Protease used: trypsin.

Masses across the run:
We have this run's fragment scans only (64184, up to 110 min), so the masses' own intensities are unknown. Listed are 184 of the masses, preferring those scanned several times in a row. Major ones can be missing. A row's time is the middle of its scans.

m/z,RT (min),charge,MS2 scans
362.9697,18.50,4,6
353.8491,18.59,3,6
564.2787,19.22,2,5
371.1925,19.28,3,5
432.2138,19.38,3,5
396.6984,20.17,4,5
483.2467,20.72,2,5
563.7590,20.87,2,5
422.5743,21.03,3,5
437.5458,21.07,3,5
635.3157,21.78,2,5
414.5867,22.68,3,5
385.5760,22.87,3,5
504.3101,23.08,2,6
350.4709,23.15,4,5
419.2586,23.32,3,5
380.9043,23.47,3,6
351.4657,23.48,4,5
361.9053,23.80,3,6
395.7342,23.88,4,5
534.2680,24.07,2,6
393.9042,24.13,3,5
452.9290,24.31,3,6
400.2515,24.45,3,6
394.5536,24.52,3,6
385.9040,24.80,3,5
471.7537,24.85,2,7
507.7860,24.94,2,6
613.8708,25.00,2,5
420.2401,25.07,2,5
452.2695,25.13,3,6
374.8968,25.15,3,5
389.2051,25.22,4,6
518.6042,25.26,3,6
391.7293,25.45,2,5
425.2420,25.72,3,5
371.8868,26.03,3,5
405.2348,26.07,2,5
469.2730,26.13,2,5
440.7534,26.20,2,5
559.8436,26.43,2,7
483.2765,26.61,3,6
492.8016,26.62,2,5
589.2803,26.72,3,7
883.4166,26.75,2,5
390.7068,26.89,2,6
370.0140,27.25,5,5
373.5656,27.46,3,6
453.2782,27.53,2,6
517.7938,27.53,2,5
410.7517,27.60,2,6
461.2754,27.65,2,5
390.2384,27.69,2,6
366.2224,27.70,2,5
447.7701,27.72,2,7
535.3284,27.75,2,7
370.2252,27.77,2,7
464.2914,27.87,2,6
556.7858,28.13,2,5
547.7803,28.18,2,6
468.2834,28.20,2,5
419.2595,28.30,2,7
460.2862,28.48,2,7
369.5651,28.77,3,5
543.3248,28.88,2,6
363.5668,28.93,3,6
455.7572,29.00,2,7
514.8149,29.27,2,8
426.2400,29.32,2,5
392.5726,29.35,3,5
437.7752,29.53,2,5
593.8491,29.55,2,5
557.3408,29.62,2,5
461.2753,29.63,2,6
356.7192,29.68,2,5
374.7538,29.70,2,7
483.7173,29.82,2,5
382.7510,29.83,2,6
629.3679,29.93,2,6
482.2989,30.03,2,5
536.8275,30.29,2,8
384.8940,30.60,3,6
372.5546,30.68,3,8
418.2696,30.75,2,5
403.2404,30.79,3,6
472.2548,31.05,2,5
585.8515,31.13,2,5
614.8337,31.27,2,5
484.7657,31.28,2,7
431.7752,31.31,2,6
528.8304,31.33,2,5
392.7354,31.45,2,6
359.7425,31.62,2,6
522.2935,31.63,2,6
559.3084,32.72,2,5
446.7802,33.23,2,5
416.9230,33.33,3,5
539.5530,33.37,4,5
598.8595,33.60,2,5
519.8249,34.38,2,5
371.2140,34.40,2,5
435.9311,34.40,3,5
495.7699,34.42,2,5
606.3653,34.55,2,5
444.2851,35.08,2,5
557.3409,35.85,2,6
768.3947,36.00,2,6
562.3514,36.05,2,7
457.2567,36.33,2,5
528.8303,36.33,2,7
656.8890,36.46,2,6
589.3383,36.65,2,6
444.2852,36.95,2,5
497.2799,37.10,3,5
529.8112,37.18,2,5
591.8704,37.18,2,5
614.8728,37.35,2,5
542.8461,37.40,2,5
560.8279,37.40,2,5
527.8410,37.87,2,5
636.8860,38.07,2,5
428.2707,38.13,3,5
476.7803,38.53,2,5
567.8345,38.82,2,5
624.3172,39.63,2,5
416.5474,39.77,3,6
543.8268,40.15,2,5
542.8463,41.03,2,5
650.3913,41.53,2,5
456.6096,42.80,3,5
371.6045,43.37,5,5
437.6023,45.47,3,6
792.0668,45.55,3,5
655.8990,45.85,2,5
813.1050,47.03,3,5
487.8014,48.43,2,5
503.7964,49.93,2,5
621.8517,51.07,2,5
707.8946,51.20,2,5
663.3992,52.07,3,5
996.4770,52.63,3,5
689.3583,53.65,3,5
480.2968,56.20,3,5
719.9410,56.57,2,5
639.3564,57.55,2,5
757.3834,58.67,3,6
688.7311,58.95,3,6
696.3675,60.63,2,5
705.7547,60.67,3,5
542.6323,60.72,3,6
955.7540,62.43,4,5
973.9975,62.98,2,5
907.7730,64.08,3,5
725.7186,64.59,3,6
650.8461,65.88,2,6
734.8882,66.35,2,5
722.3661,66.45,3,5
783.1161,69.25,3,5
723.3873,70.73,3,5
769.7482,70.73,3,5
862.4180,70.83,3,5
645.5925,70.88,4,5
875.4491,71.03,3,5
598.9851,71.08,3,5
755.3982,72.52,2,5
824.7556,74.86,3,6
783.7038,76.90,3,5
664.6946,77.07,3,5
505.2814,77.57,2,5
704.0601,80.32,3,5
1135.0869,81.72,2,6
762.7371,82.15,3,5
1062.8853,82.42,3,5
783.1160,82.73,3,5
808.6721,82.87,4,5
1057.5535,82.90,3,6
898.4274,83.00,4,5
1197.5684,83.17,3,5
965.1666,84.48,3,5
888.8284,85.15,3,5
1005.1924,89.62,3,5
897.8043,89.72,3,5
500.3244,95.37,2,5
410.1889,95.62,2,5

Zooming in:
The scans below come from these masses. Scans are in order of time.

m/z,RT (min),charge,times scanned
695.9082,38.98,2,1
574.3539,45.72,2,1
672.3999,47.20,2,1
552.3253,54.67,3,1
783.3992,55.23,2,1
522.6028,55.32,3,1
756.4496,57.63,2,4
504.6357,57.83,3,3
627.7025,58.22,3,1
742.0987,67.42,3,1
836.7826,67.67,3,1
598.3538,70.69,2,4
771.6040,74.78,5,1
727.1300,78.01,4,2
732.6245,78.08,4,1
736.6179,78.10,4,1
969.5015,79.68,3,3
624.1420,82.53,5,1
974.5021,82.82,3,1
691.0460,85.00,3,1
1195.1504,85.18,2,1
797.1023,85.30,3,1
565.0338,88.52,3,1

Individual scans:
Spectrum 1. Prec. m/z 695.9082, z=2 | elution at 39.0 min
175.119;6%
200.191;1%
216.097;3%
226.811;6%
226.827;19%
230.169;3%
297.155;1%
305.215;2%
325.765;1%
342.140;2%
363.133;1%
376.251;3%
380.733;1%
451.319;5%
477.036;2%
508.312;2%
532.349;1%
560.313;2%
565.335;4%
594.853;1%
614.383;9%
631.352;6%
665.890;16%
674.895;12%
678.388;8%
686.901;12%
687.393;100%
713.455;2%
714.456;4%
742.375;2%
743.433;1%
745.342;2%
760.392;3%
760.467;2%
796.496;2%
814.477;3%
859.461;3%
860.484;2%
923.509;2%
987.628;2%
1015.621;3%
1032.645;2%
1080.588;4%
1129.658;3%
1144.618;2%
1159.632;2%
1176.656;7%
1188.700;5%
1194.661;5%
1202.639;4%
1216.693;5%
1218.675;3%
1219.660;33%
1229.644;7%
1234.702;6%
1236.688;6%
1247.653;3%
Ions assigned:
687.393 → precursor-NH3^2
686.901 → precursor-H2O^2
631.352 → y6
175.119 → y1
1188.700 → a9
1216.693 → b9
565.335 → b8^2
814.477 → b5-NH3
1129.658 → b8
859.461 → y8
760.392 → y7
376.251 → b1
1015.621 → b7
560.313 → y5
760.467 → b4
305.215 → intact tag
987.628 → a7
742.375 → y7-H2O
508.312 → b7^2
532.349 → b2
743.433 → b4-NH3
Sequence: (tmtpro)-ARVEALANSR
Posterior probability: 99%
Runners-up: -

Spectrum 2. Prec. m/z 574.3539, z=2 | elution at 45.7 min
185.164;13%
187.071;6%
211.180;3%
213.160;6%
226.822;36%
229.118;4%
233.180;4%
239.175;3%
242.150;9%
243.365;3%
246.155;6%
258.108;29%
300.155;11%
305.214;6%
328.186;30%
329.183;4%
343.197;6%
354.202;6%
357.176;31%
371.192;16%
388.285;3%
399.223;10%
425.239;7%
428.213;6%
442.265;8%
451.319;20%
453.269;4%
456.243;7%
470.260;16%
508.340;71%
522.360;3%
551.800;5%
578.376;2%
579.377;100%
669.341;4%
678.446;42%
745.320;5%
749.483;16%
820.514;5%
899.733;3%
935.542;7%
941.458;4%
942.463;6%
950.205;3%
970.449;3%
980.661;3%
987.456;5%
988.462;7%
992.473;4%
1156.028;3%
Ions assigned:
579.377 → y3
508.340 → y2
678.446 → y4
357.176 → int. DAAV
328.186 → b3
258.108 → int. DAA
451.319 → y1
749.483 → y5
371.192 → int. LDAA
470.260 → b5
185.164 → a2
300.155 → int. LDA
399.223 → b4
242.150 → int. AAV
442.265 → a5
935.542 → y7
305.214 → intact tag
213.160 → b2
187.071 → int. DA
820.514 → y6
229.118 → int. LD
Sequence: VLDAAVAGK(tmtpro)
Posterior probability: 99%
Runners-up: -

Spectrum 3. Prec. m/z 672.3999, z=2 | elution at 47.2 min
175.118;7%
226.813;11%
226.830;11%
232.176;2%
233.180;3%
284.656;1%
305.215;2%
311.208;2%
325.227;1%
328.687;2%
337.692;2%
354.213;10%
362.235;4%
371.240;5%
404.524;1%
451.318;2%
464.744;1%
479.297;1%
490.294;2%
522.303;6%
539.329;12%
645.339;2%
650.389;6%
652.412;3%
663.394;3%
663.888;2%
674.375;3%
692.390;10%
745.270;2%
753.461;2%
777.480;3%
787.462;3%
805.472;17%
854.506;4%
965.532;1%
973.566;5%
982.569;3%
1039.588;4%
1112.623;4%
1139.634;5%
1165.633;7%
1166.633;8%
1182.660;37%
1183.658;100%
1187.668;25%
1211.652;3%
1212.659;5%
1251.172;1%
Ions assigned:
805.472 → b5
539.329 → y5
692.390 → b4
354.213 → y3-NH3
175.118 → y1
522.303 → y5-NH3
973.566 → b7
371.240 → y3
854.506 → y8
362.235 → b1
787.462 → b5-H2O
652.412 → y6
674.375 → b4-H2O
777.480 → a5
663.394 → precursor-H2O^2
982.569 → y9
490.294 → b2
663.888 → precursor-NH3^2
753.461 → y7
305.215 → intact tag
965.532 → y9-NH3
Sequence: (tmtpro)-GQTTIPAPVR
Posterior probability: 99%
Runners-up: -

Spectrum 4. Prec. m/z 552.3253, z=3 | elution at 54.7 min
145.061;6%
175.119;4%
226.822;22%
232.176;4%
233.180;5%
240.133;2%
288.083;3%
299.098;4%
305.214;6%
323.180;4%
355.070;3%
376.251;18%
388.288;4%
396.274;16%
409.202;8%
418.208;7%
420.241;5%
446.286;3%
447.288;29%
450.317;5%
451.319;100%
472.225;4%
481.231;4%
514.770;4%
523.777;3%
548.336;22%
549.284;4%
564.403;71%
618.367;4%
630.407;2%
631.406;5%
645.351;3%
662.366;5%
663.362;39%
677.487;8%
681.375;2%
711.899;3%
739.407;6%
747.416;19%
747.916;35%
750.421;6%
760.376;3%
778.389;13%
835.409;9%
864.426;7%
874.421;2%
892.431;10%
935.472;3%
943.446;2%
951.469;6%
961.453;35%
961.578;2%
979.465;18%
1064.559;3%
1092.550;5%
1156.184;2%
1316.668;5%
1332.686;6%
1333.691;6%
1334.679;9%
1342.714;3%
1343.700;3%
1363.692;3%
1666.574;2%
Ions assigned:
451.319 → y1
564.403 → y2
663.362 → b4
961.453 → b8-NH3
447.288 → b2
548.336 → b3
376.251 → b1
677.487 → y3
145.061 → int. GS
305.214 → intact tag
645.351 → b4-H2O
760.376 → b5-NH3
874.421 → b7-NH3
Sequence: (tmtpro)-AATDNGGSLIK(tmtpro)
Posterior probability: 90%
Runners-up: -

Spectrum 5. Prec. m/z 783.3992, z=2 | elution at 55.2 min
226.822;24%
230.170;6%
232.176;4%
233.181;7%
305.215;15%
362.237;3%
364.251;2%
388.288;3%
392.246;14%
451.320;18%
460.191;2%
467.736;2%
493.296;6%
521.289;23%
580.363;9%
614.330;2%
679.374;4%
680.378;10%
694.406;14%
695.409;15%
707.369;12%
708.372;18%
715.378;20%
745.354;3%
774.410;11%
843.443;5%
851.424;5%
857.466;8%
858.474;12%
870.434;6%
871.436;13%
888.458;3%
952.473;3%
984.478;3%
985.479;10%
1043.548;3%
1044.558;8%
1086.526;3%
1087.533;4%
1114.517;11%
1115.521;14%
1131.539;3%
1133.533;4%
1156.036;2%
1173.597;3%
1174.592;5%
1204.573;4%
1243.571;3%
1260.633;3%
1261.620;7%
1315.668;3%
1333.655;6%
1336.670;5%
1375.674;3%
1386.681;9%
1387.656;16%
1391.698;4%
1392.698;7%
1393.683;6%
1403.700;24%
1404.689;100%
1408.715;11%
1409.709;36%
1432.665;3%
Ions assigned:
715.378 → y5
305.215 → intact tag
1115.521 → b7
1392.698 → b9 13C
851.424 → b5
1391.698 → b9
1204.573 → y9
362.237 → b1
952.473 → b6
614.330 → y4
Sequence: (tmtpro)-GPYNDTYYIR
Posterior probability: 90%
Runners-up: -
Apparently also in the isolation window: (tmtpro)-SEWYNEK(tmtpro) [z=2] - y1 451.320, b2 521.289, y2 580.363, y3 694.406, b3 707.369, y4 857.466, b4 870.434, b5 984.478, y5 1043.548

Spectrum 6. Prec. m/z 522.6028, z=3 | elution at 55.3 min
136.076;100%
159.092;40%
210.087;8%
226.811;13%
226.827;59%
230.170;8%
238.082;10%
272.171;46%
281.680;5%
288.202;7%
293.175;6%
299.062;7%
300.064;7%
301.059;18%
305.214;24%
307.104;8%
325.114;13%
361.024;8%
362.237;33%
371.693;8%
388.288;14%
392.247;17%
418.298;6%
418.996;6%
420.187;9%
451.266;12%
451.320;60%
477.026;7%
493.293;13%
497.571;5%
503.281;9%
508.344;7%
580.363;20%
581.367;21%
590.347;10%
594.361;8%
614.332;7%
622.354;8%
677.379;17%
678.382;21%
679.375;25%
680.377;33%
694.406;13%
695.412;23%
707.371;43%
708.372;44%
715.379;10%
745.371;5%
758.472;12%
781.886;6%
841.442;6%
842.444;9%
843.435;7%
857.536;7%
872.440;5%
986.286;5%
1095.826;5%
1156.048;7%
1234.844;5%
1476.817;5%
Same neutral mass as scan 5, at another charge and at about the same time. Recurring here: scan 5's b1, y4 and y5.
Ions assigned:
136.076 → imm Y
362.237 → b1
305.214 → intact tag
451.266 → y3
715.379 → y5
622.354 → b3
594.361 → a3
288.202 → y2
614.332 → y4
Sequence: (tmtpro)-GPYNDTYYIR
Posterior probability: 98%
Runners-up: -

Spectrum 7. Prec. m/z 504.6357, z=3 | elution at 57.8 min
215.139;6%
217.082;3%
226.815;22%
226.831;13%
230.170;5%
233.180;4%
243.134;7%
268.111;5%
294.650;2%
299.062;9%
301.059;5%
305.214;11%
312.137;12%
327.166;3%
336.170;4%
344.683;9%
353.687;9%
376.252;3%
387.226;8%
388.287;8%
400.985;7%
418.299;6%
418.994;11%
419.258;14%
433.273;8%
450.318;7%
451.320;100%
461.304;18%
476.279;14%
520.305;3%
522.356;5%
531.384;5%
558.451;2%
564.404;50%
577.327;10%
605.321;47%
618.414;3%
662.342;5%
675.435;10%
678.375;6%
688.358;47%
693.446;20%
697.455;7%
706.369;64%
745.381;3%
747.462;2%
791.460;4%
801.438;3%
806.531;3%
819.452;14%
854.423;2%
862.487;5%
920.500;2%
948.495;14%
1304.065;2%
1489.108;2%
Ions assigned:
451.320 → y1
706.369 → b4
564.404 → y2
688.358 → b4-H2O
605.321 → b3
693.446 → y3
948.495 → b6
476.279 → b2
819.452 → b5
419.258 → b1
305.214 → intact tag
577.327 → a3
675.435 → y3-H2O
243.134 → int. LE
678.375 → a4
215.139 → int. TL
791.460 → a5
801.438 → b5-H2O
806.531 → y4
920.500 → a6
Sequence: (tmtpro)-NGETLELK(tmtpro)
Posterior probability: 99%
Runners-up: -

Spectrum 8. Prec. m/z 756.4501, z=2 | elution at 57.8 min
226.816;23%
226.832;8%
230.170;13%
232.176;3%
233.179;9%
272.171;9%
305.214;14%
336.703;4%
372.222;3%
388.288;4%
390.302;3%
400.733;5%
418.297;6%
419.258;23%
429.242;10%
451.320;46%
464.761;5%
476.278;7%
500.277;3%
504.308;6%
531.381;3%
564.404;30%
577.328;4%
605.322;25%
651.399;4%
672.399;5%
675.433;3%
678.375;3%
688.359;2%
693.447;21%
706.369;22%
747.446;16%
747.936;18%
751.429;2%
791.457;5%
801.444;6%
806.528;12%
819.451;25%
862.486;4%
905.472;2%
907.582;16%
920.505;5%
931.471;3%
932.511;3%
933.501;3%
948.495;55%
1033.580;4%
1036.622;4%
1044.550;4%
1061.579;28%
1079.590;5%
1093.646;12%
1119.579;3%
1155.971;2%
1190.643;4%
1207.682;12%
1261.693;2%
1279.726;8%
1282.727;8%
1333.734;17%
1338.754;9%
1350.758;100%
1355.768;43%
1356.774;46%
The same neutral mass as scan 7, in a different charge state and at about the same time. The peaks in common include scan 7's b3, b4, b5, b6, y1, y2, y3 and y4.
Ions assigned:
948.495 → b6
451.320 → y1
564.404 → y2
1061.579 → b7
605.322 → b3
819.451 → b5
419.258 → b1
706.369 → b4
693.447 → y3
747.936 → precursor-NH3^2
747.446 → precursor-H2O^2
907.582 → y5
305.214 → intact tag
806.528 → y4
1093.646 → y7
476.278 → b2
801.444 → b5-H2O
791.457 → a5
920.505 → a6
1036.622 → y6
1044.550 → b7-NH3
1033.580 → a7
577.328 → a3
678.375 → a4
675.433 → y3-H2O
931.471 → b6-NH3
688.359 → b4-H2O
Sequence: (tmtpro)-NGETLELK(tmtpro)
Posterior probability: 99%
Runners-up: -

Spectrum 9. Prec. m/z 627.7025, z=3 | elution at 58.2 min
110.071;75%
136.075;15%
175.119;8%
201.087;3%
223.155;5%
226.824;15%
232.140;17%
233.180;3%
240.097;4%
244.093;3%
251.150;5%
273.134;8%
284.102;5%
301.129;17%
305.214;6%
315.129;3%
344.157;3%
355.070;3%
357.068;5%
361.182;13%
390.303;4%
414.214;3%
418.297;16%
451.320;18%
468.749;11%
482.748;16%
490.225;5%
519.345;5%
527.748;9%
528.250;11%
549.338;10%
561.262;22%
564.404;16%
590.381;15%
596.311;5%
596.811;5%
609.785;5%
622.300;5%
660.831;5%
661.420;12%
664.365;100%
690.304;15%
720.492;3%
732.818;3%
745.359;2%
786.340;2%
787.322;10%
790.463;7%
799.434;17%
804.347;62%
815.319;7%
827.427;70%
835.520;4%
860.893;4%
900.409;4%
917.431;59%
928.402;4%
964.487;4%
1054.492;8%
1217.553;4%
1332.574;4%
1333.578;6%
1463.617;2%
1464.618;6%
Ions assigned: nothing assigned
Sequence: no reliable match
Some peaks fit a peptide that may have been co-isolated: (tmtpro)-LMDYHLNEAEEGR [z=3] - y1 175.119, y2 232.140, y3 361.182, y4 490.225, b2 549.338, y5 561.262, b3 664.365, y6 690.304, y7 804.347, b4 827.427, y8 917.431, b5 964.487, y9 1054.492, y10 1217.553, y11 1332.574, y12 1463.617

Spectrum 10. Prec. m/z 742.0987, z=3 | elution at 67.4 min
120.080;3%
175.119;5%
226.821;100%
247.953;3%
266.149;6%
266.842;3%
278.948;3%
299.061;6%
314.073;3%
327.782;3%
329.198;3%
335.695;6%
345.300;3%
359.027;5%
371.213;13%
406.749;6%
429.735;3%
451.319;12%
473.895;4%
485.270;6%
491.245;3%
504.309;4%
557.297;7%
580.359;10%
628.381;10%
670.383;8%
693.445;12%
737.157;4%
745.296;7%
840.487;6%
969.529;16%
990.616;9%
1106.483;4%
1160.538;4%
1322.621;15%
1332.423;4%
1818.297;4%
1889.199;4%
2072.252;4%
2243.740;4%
Ions assigned:
969.529 → b6
371.213 → b4^2
451.319 → y1
693.445 → y3
628.381 → y9^2
580.359 → y2
990.616 → y6
670.383 → b3
557.297 → b2
840.487 → b5
335.695 → b3^2
266.149 → int. PPA
485.270 → b6^2
Sequence: (tmtpro)-HDLAVEPPAPTVLQ(deam)K(tmtpro)
Posterior probability: 99%
Runners-up: -

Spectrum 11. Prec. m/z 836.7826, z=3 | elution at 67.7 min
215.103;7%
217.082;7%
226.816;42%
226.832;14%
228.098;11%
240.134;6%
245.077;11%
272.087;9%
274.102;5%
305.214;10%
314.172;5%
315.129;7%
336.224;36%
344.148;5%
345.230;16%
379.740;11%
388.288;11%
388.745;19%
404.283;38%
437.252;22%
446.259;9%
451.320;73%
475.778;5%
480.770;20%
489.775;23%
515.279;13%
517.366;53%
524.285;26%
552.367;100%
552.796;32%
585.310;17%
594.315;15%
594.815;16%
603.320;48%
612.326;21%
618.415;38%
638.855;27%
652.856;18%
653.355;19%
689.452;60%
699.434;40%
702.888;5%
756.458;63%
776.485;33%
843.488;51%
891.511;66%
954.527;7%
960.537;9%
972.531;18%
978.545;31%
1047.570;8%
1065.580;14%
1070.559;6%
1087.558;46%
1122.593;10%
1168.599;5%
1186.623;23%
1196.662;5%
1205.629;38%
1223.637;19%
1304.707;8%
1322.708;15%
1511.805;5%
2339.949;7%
Ions assigned:
552.367 → y2
451.320 → y1
891.511 → b6
756.458 → y4
689.452 → b4
517.366 → b2
843.488 → y5
1087.558 → y7
699.434 → y3
1205.629 → b10-H2O
404.283 → b1
618.415 → b3
776.485 → b5
978.545 → b7
1186.623 → y8
1223.637 → b10
972.531 → y6
1322.708 → b11
1065.580 → b8
245.077 → int. DE
1122.593 → b9
305.214 → intact tag
960.537 → b7-H2O
1304.707 → b11-H2O
1047.570 → b8-H2O
954.527 → y6-H2O
215.103 → int. VD
217.082 → int. ES
314.172 → int. VVD
274.102 → int. ASD
Sequence: (tmtpro)-VITASDSSGTVVDESGFTK(tmtpro)
Posterior probability: 99%
Runners-up: -

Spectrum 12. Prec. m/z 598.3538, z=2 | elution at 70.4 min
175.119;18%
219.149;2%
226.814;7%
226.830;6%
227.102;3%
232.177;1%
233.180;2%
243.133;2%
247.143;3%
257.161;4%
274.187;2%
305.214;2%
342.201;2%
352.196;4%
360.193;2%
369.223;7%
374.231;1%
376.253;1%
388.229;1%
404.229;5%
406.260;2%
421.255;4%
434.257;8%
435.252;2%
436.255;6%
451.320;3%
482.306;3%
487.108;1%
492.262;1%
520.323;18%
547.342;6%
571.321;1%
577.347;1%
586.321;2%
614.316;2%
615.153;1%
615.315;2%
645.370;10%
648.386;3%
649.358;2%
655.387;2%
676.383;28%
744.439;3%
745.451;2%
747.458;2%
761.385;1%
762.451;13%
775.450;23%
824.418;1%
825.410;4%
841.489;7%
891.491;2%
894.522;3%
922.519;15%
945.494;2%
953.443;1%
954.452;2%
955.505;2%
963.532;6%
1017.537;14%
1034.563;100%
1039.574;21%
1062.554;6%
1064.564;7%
Ions assigned:
676.383 → b3
775.450 → b4
520.323 → y4
175.119 → y1
922.519 → b5
762.451 → y6
434.257 → b1
547.342 → b2
404.229 → y3-NH3
257.161 → y2-NH3
421.255 → y3
744.439 → y6-H2O
894.522 → a5
648.386 → a3
305.214 → intact tag
406.260 → a1
274.187 → y2
342.201 → int. LEV
747.458 → a4
Sequence: (tmtpro)-ELEVFVR
Posterior probability: 99%
Runners-up: -
Apparently also in the isolation window: (tmtpro)-MYPEEPVYLPPR [z=3] - y3 369.223, y4 482.306, y5 645.370, b4 825.410, y7 841.489, b5 954.452

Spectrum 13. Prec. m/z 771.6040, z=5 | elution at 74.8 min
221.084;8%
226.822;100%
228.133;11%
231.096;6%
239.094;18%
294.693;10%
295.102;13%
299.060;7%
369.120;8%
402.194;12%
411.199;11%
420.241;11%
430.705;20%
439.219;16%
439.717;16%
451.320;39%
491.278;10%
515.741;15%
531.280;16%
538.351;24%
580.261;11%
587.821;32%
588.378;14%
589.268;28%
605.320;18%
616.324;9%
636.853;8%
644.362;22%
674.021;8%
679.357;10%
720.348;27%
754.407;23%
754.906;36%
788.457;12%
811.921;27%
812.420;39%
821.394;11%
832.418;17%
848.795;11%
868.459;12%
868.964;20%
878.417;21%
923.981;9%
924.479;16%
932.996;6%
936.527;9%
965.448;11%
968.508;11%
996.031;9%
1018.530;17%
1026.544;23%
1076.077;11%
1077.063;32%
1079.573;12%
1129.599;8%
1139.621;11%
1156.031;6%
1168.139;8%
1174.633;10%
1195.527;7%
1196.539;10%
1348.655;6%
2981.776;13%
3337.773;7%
Ions assigned:
451.320 → y1
812.420 → y11^2 13C
754.906 → y10^2 13C
811.921 → y11^2
720.348 → b4
754.407 → y10^2
878.417 → b6
868.964 → y12^2 13C
605.320 → b3
1018.530 → y15^2
924.479 → y13-NH3^2 13C
588.378 → y2
788.457 → y4
868.459 → y12^2
821.394 → b5
965.448 → b7
420.241 → b1
679.357 → y15^3
1196.539 → b9 13C
294.693 → y2^2
491.278 → b2
923.981 → y13-NH3^2
1129.599 → y7
1195.527 → b9
Sequence: (tmtpro)-DANDTGSTEVQVALLTAQIN(deam)HLQGHFAEHK(tmtpro)
Posterior probability: 85%
Runners-up: (tmtpro)-DANDTGSTEVQVALLTAQINHLQ(deam)GHFAEHK(tmtpro) (10%)

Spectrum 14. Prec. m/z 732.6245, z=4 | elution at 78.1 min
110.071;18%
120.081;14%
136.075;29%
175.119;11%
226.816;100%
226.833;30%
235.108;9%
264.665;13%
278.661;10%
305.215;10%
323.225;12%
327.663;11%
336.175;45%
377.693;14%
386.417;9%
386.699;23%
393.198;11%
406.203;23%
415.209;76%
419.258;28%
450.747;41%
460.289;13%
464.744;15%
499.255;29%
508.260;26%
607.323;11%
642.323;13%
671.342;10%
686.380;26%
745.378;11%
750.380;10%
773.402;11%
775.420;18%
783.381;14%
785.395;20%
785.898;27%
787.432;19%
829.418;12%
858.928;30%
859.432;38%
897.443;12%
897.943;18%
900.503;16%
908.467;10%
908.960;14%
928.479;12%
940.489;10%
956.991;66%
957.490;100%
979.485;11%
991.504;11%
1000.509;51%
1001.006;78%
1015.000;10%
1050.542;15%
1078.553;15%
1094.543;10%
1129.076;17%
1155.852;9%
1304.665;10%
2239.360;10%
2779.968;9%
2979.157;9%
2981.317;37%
Ions assigned:
957.490 → y18^2 13C
1001.006 → y19^2 13C
415.209 → b5^2
956.991 → y18^2
1000.509 → y19^2
336.175 → b3^2
859.432 → y16^2 13C
858.928 → y16^2
499.255 → b7-H2O^2
136.075 → imm Y
419.258 → b1
785.898 → y15^2 13C
508.260 → b7^2
686.380 → y6
386.699 → b4^2
406.203 → b5-H2O^2
785.395 → y15^2
787.432 → y7
110.071 → imm H
897.943 → b15^2 13C
1129.076 → y22^2
900.503 → y8
464.744 → b6^2
1078.553 → y21^2
120.081 → imm F
377.693 → b4-H2O^2
460.289 → y4
928.479 → b6
897.443 → b15^2
829.418 → b5
327.663 → b3-NH3^2
175.119 → y1
991.504 → y19-H2O^2
671.342 → b3
278.661 → b2^2
1094.543 → b8-H2O
305.215 → intact tag
908.467 → y17^2
235.108 → int. YA
Sequence: (tmtpro)-NHDTGVSPVFAGGVEYAITPEIATR and a sodium ion in place of a proton (+21.982 Da), position not fixed by the fragments
Posterior probability: 90%
Runners-up: -

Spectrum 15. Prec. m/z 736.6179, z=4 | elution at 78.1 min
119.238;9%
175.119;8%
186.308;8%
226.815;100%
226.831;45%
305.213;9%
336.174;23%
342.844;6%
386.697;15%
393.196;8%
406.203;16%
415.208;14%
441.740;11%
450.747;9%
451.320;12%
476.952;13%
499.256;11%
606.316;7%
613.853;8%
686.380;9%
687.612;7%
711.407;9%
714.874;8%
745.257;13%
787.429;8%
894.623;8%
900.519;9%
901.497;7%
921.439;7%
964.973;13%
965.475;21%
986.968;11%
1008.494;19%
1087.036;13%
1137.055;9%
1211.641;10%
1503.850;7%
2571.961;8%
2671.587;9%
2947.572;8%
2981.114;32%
Ions assigned:
336.174 → b3^2
965.475 → y18^2 13C
1008.494 → y19^2
406.203 → b5-H2O^2
386.697 → b4^2
415.208 → b5^2
964.973 → y18^2
499.256 → b7-H2O^2
1211.641 → b9
305.213 → intact tag
686.380 → y6
900.519 → y8
1137.055 → y22^2
175.119 → y1
787.429 → y7
606.316 → b9^2
Sequence: (tmtpro)-NHDTGVSPVFAGGVEYAITPEIATR and a calcium ion in place of two protons (+37.947 Da), position not fixed by the fragments
Posterior probability: 40%
Runners-up: -

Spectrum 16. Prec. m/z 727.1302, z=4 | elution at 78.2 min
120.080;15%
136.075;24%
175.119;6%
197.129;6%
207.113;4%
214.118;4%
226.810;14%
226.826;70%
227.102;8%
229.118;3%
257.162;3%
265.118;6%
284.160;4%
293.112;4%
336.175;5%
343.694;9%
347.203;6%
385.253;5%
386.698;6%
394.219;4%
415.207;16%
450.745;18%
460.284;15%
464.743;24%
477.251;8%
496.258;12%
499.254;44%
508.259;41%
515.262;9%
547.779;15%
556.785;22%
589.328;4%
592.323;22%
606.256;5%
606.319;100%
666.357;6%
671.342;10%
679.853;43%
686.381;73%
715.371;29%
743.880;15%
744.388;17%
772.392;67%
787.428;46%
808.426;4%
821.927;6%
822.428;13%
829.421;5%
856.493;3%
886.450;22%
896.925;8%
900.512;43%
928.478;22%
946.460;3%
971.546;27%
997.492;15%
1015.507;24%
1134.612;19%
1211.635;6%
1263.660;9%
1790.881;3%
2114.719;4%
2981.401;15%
Against scan 14, the neutral mass is about 21.98 Da lighter. Shared peaks include that scan's b6, b6^2, b7^2, y1, y4, y6, y7 and y8. Shifted by that mass, divided by the ion's charge: that scan's b15^2 to 886.450.
Ions assigned:
606.319 → b9^2
686.381 → y6
772.392 → b4
787.428 → y7
499.254 → b7-H2O^2
900.512 → y8
679.853 → b10^2
508.259 → b7^2
715.371 → b11^2
971.546 → y9
1015.507 → b7
136.075 → imm Y
464.743 → b6^2
928.478 → b6
556.785 → b8^2
886.450 → b15^2
1134.612 → y10
744.388 → b12^2 13C
415.207 → b5^2
997.492 → b7-H2O
120.080 → imm F
460.284 → y4
743.880 → b12^2
547.779 → b8-H2O^2
671.342 → b3
1263.660 → y11
343.694 → y6^2
227.102 → int. PE
265.118 → int. EY-CO
1211.635 → b9
347.203 → y3
386.698 → b4^2
197.129 → int. PV
821.927 → b14^2
175.119 → y1
336.175 → b3^2
589.328 → y5
214.118 → int. GGV
394.219 → y7^2
293.112 → int. EY
284.160 → int. VSP
229.118 → int. VE
Sequence: (tmtpro)-NHDTGVSPVFAGGVEYAITPEIATR
Posterior probability: 99%
Runners-up: -

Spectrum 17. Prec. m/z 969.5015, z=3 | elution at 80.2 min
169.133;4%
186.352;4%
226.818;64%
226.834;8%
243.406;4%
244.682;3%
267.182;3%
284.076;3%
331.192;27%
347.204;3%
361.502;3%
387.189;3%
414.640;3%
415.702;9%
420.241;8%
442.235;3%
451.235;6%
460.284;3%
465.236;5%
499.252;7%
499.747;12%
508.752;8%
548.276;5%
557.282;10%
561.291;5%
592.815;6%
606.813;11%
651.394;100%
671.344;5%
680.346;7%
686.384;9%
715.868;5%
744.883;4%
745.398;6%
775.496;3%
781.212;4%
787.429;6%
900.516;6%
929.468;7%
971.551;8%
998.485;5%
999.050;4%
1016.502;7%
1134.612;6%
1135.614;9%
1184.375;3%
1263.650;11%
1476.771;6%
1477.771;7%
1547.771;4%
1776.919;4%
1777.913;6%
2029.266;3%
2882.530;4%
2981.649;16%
Against scan 16, the neutral mass is about 0.99 Da heavier. The peaks in common include scan 16's y3, y4, y6, y7, y8, y9, y10 and y11. Moved by the same mass, divided by the ion's charge: that scan's b4^2 to 387.189, b5^2 to 415.702, b6 to 929.468, b6^2 to 465.236, b7 to 1016.502.
Ions assigned:
499.747 → b7-H2O^2
606.813 → b9^2
1263.650 → y11
557.282 → b8^2
415.702 → b5^2
686.384 → y6
420.241 → b1
971.551 → y9
508.752 → b7^2
1477.771 → y14 13C
1016.502 → b7
929.468 → b6
680.346 → b10^2
1134.612 → y10
1476.771 → y14
1777.913 → y17-NH3 13C
787.429 → y7
900.516 → y8
998.485 → b7-H2O
671.344 → b10-H2O^2
465.236 → b6^2
548.276 → b8-H2O^2
715.868 → b11^2
1776.919 → y17-NH3
387.189 → b4^2
460.284 → y4
347.204 → y3
Sequence: (tmtpro)-N(deam)HDTGVSPVFAGGVEYAITPEIATR
Posterior probability: 95%
Runners-up: -

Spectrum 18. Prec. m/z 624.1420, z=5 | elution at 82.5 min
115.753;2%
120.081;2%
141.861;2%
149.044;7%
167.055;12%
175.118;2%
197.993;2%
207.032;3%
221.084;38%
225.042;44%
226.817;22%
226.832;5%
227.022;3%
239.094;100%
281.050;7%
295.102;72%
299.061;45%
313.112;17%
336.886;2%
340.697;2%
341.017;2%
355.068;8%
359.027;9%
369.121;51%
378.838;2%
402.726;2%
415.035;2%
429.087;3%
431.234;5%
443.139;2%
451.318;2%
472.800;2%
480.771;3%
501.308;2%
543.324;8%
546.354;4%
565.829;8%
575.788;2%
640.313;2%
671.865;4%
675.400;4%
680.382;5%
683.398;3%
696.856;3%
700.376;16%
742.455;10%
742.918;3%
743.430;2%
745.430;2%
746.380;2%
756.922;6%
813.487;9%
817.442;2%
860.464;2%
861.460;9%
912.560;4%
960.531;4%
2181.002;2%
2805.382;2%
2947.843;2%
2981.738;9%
Ions assigned:
700.376 → b10^2
813.487 → b4-H2O
565.829 → b7^2
543.324 → y5
756.922 → b11^2
680.382 → y6
671.865 → b9^2
696.856 → y12^2
746.380 → y13^2
575.788 → y10^2
640.313 → y11^2
340.697 → y6^2
120.081 → imm F
175.118 → y1
817.442 → y7
472.800 → b5^2
501.308 → b6^2
Sequence: (tmtpro)-RQEILGEPN(deam)GILVIEDFAHHPTAVR
Posterior probability: 85%
Runners-up: -

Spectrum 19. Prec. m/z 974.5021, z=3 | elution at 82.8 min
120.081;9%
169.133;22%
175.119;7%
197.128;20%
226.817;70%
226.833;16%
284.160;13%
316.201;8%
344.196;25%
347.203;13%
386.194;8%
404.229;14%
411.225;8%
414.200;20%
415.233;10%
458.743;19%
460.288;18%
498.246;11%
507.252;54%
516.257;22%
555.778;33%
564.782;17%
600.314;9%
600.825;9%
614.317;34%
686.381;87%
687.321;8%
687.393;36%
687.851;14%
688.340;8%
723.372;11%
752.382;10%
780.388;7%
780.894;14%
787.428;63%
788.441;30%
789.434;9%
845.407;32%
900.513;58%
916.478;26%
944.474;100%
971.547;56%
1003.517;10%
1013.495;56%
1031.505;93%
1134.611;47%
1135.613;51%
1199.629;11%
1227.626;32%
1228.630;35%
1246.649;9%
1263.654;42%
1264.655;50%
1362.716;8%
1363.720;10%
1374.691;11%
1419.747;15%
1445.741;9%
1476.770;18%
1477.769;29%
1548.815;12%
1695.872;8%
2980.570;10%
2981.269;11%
Against scan 16, the neutral mass is about 15.99 Da heavier. The peaks in common include scan 16's y3, y4, y6, y7, y8, y9, y10 and y11. Moved by the same mass, divided by the ion's charge: that scan's b6 to 944.474, b7 to 1031.505, b7^2 to 516.257, b8^2 to 564.782, b9 to 1227.626.
Ions assigned:
944.474 → b6
1031.505 → b7
686.381 → y6
787.428 → y7
900.513 → y8
1013.495 → b7-H2O
971.547 → y9
507.252 → b7-H2O^2
1135.613 → y10 13C
1264.655 → y11 13C
1134.611 → y10
1263.654 → y11
1228.630 → b9 13C
614.317 → b9^2
555.778 → b8-H2O^2
845.407 → b5
1227.626 → b9
1477.769 → y14 13C
916.478 → a6
344.196 → int. PVF
516.257 → b7^2
169.133 → int. PV-CO
414.200 → b5-H2O^2
197.128 → int. PV
1476.770 → y14
460.288 → y4
564.782 → b8^2
1419.747 → y13
687.851 → b10^2
780.894 → b13^2 13C
347.203 → y3
284.160 → int. VSP
1199.629 → a9
1374.691 → b10
723.372 → b11^2
1003.517 → a7
415.233 → int. PVFA
1363.720 → y12 13C
120.081 → imm F
1445.741 → b11
411.225 → int. PEIA
1362.716 → y12
780.388 → b13^2
175.119 → y1
Sequence: (tmtpro)-NH(ox)DTGVSPVFAGGVEYAITPEIATR
Posterior probability: 70%
Runners-up: -

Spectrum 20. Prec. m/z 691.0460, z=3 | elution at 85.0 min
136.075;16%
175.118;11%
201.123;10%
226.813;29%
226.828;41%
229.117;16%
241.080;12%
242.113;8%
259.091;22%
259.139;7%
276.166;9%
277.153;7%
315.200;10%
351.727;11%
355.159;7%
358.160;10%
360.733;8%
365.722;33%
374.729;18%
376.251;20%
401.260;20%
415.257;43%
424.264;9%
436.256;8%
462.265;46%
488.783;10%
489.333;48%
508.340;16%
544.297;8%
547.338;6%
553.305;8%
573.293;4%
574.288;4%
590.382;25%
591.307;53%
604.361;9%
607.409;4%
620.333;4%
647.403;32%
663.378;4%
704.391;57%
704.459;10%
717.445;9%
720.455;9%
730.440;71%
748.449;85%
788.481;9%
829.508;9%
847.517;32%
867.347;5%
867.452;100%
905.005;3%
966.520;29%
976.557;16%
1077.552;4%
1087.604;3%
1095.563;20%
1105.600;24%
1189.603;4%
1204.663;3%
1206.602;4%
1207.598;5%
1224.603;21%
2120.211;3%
Ions assigned:
867.452 → y7
748.449 → b5
730.440 → b5-H2O
704.391 → y6
591.307 → y5
489.333 → b2
462.265 → y4
647.403 → b4
847.517 → b6
966.520 → y8
590.382 → b3
1105.600 → b8
259.091 → int. EE
1224.603 → y10
1095.563 → y9
376.251 → b1
229.117 → int. VE
136.075 → imm Y
976.557 → b7
241.080 → int. EE-H2O
175.118 → y1
201.123 → int. TV
358.160 → int. VEE
829.508 → b6-H2O
276.166 → y2
720.455 → a5
259.139 → y2-NH3
277.153 → int. YL
1207.598 → y10-H2O 13C
573.293 → y5-H2O
1077.552 → y9-H2O
1206.602 → y10-H2O
1204.663 → b9
Sequence: (tmtpro)-AITGTVEEVYLESVTR
Posterior probability: 99%
Runners-up: -

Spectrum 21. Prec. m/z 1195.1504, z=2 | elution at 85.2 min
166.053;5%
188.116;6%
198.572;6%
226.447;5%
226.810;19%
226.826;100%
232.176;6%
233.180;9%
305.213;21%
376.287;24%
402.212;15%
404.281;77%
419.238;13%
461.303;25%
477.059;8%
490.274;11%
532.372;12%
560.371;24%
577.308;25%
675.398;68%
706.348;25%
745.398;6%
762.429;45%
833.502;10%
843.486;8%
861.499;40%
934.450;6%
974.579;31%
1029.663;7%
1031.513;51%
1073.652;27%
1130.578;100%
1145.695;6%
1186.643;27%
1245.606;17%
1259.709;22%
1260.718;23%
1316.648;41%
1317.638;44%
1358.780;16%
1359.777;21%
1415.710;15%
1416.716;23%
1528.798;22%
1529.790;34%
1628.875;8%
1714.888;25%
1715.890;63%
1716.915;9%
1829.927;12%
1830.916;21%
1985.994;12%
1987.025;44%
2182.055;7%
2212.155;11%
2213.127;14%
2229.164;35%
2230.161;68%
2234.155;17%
Ions assigned:
1130.578 → y10
404.281 → b1
675.398 → b4
1031.513 → y9
762.429 → b5
1316.648 → y12
861.499 → b6
1529.790 → y14 13C
974.579 → b7
1186.643 → precursor-NH3^2
1073.652 → b8
461.303 → b2
577.308 → y5
706.348 → y6
1714.888 → y16
560.371 → b3
376.287 → a1
1260.718 → b10 13C
1416.716 → y13 13C
1528.798 → y14
1259.709 → b10
305.213 → intact tag
1359.777 → b11 13C
1830.916 → y17 13C
1245.606 → y11
1358.780 → b11
402.212 → y3-NH3
1415.710 → y13
419.238 → y3
1985.994 → y19
532.372 → a3
1829.927 → y17
490.274 → y4
833.502 → a6
843.486 → b6-H2O
934.450 → y8
Sequence: (tmtpro)-VGVDSVLVADVPVEESAPFR
Posterior probability: 99%
Runners-up: -

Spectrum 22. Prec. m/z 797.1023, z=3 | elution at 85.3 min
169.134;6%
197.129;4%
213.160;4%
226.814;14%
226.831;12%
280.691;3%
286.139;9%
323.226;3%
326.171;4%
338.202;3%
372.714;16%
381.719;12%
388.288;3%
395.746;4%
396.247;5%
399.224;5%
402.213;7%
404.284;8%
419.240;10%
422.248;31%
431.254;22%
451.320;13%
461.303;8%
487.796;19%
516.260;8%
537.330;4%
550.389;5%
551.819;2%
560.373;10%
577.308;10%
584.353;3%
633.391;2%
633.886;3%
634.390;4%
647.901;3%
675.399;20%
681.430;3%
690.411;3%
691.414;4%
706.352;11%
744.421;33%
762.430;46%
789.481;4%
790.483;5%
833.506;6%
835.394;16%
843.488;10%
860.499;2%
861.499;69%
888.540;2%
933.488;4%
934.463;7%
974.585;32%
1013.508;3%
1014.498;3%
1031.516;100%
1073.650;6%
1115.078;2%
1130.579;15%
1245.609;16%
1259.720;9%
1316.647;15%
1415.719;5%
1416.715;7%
Same neutral mass as scan 21, in a different charge state and at about the same time. Recurring here: that scan's y5, y6, y8, y9, y10, y11, y12 and y13.
Ions assigned:
1031.516 → y9
861.499 → b6
762.430 → b5
744.421 → b5-H2O
974.585 → b7
675.399 → b4
1245.609 → y11
835.394 → y7
1130.579 → y10
1316.647 → y12
706.352 → y6
560.373 → b3
577.308 → y5
419.240 → y3
843.488 → b6-H2O
286.139 → int. VAD
1259.720 → b10
404.284 → b1
516.260 → y9^2
461.303 → b2
934.463 → y8
402.213 → y3-NH3
1416.715 → y13 13C
169.134 → int. VP-CO
833.506 → a6
1073.650 → b8
1415.719 → y13
399.224 → int. LVAD
213.160 → int. VL
197.129 → int. VP
326.171 → int. PVE
1013.508 → y9-H2O
Sequence: (tmtpro)-VGVDSVLVADVPVEESAPFR
Posterior probability: 99%
Runners-up: -

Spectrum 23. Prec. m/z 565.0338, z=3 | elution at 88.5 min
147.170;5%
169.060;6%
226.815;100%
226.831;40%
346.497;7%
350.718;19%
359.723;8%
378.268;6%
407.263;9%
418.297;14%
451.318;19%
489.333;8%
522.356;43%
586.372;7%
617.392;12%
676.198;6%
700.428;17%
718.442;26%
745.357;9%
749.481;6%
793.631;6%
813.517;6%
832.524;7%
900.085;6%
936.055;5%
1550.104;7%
Ions assigned:
522.356 → y2
718.442 → b4
451.318 → y1
700.428 → b4-H2O
418.297 → b1
617.392 → b3
489.333 → b2
749.481 → y4
813.517 → b5-H2O
Sequence: (tmtpro)-IAQTLLNLAK(tmtpro)
Posterior probability: 99%
Runners-up: -

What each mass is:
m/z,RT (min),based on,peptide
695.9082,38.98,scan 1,(tmtpro)-ARVEALANSR
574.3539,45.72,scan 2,VLDAAVAGK(tmtpro)
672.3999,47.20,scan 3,(tmtpro)-GQTTIPAPVR
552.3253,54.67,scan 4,(tmtpro)-AATDNGGSLIK(tmtpro)
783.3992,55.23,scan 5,(tmtpro)-GPYNDTYYIR
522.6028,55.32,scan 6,(tmtpro)-GPYNDTYYIR
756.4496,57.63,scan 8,(tmtpro)-NGETLELK(tmtpro)
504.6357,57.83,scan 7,(tmtpro)-NGETLELK(tmtpro)
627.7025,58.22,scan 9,unknown
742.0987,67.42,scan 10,(tmtpro)-HDLAVEPPAPTVLQ(deam)K(tmtpro)
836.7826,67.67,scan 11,(tmtpro)-VITASDSSGTVVDESGFTK(tmtpro)
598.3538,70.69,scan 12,(tmtpro)-ELEVFVR
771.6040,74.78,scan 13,(tmtpro)-DANDTGSTEVQVALLTAQIN(deam)HLQGHFAEHK(tmtpro) (site uncertain)
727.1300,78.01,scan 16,(tmtpro)-NHDTGVSPVFAGGVEYAITPEIATR
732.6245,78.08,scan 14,"(tmtpro)-NHDTGVSPVFAGGVEYAITPEIATR plus a sodium ion in place of a proton (+21.982 Da), site not determined"
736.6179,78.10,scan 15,"(tmtpro)-NHDTGVSPVFAGGVEYAITPEIATR, carrying a calcium ion in place of two protons (+37.947 Da) at an undetermined site (only a guess)"
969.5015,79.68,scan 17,(tmtpro)-N(deam)HDTGVSPVFAGGVEYAITPEIATR
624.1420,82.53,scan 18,(tmtpro)-RQEILGEPN(deam)GILVIEDFAHHPTAVR
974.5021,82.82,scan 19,(tmtpro)-NH(ox)DTGVSPVFAGGVEYAITPEIATR (uncertain)
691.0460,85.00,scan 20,(tmtpro)-AITGTVEEVYLESVTR
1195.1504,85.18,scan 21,(tmtpro)-VGVDSVLVADVPVEESAPFR
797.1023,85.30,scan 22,(tmtpro)-VGVDSVLVADVPVEESAPFR
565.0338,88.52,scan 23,(tmtpro)-IAQTLLNLAK(tmtpro)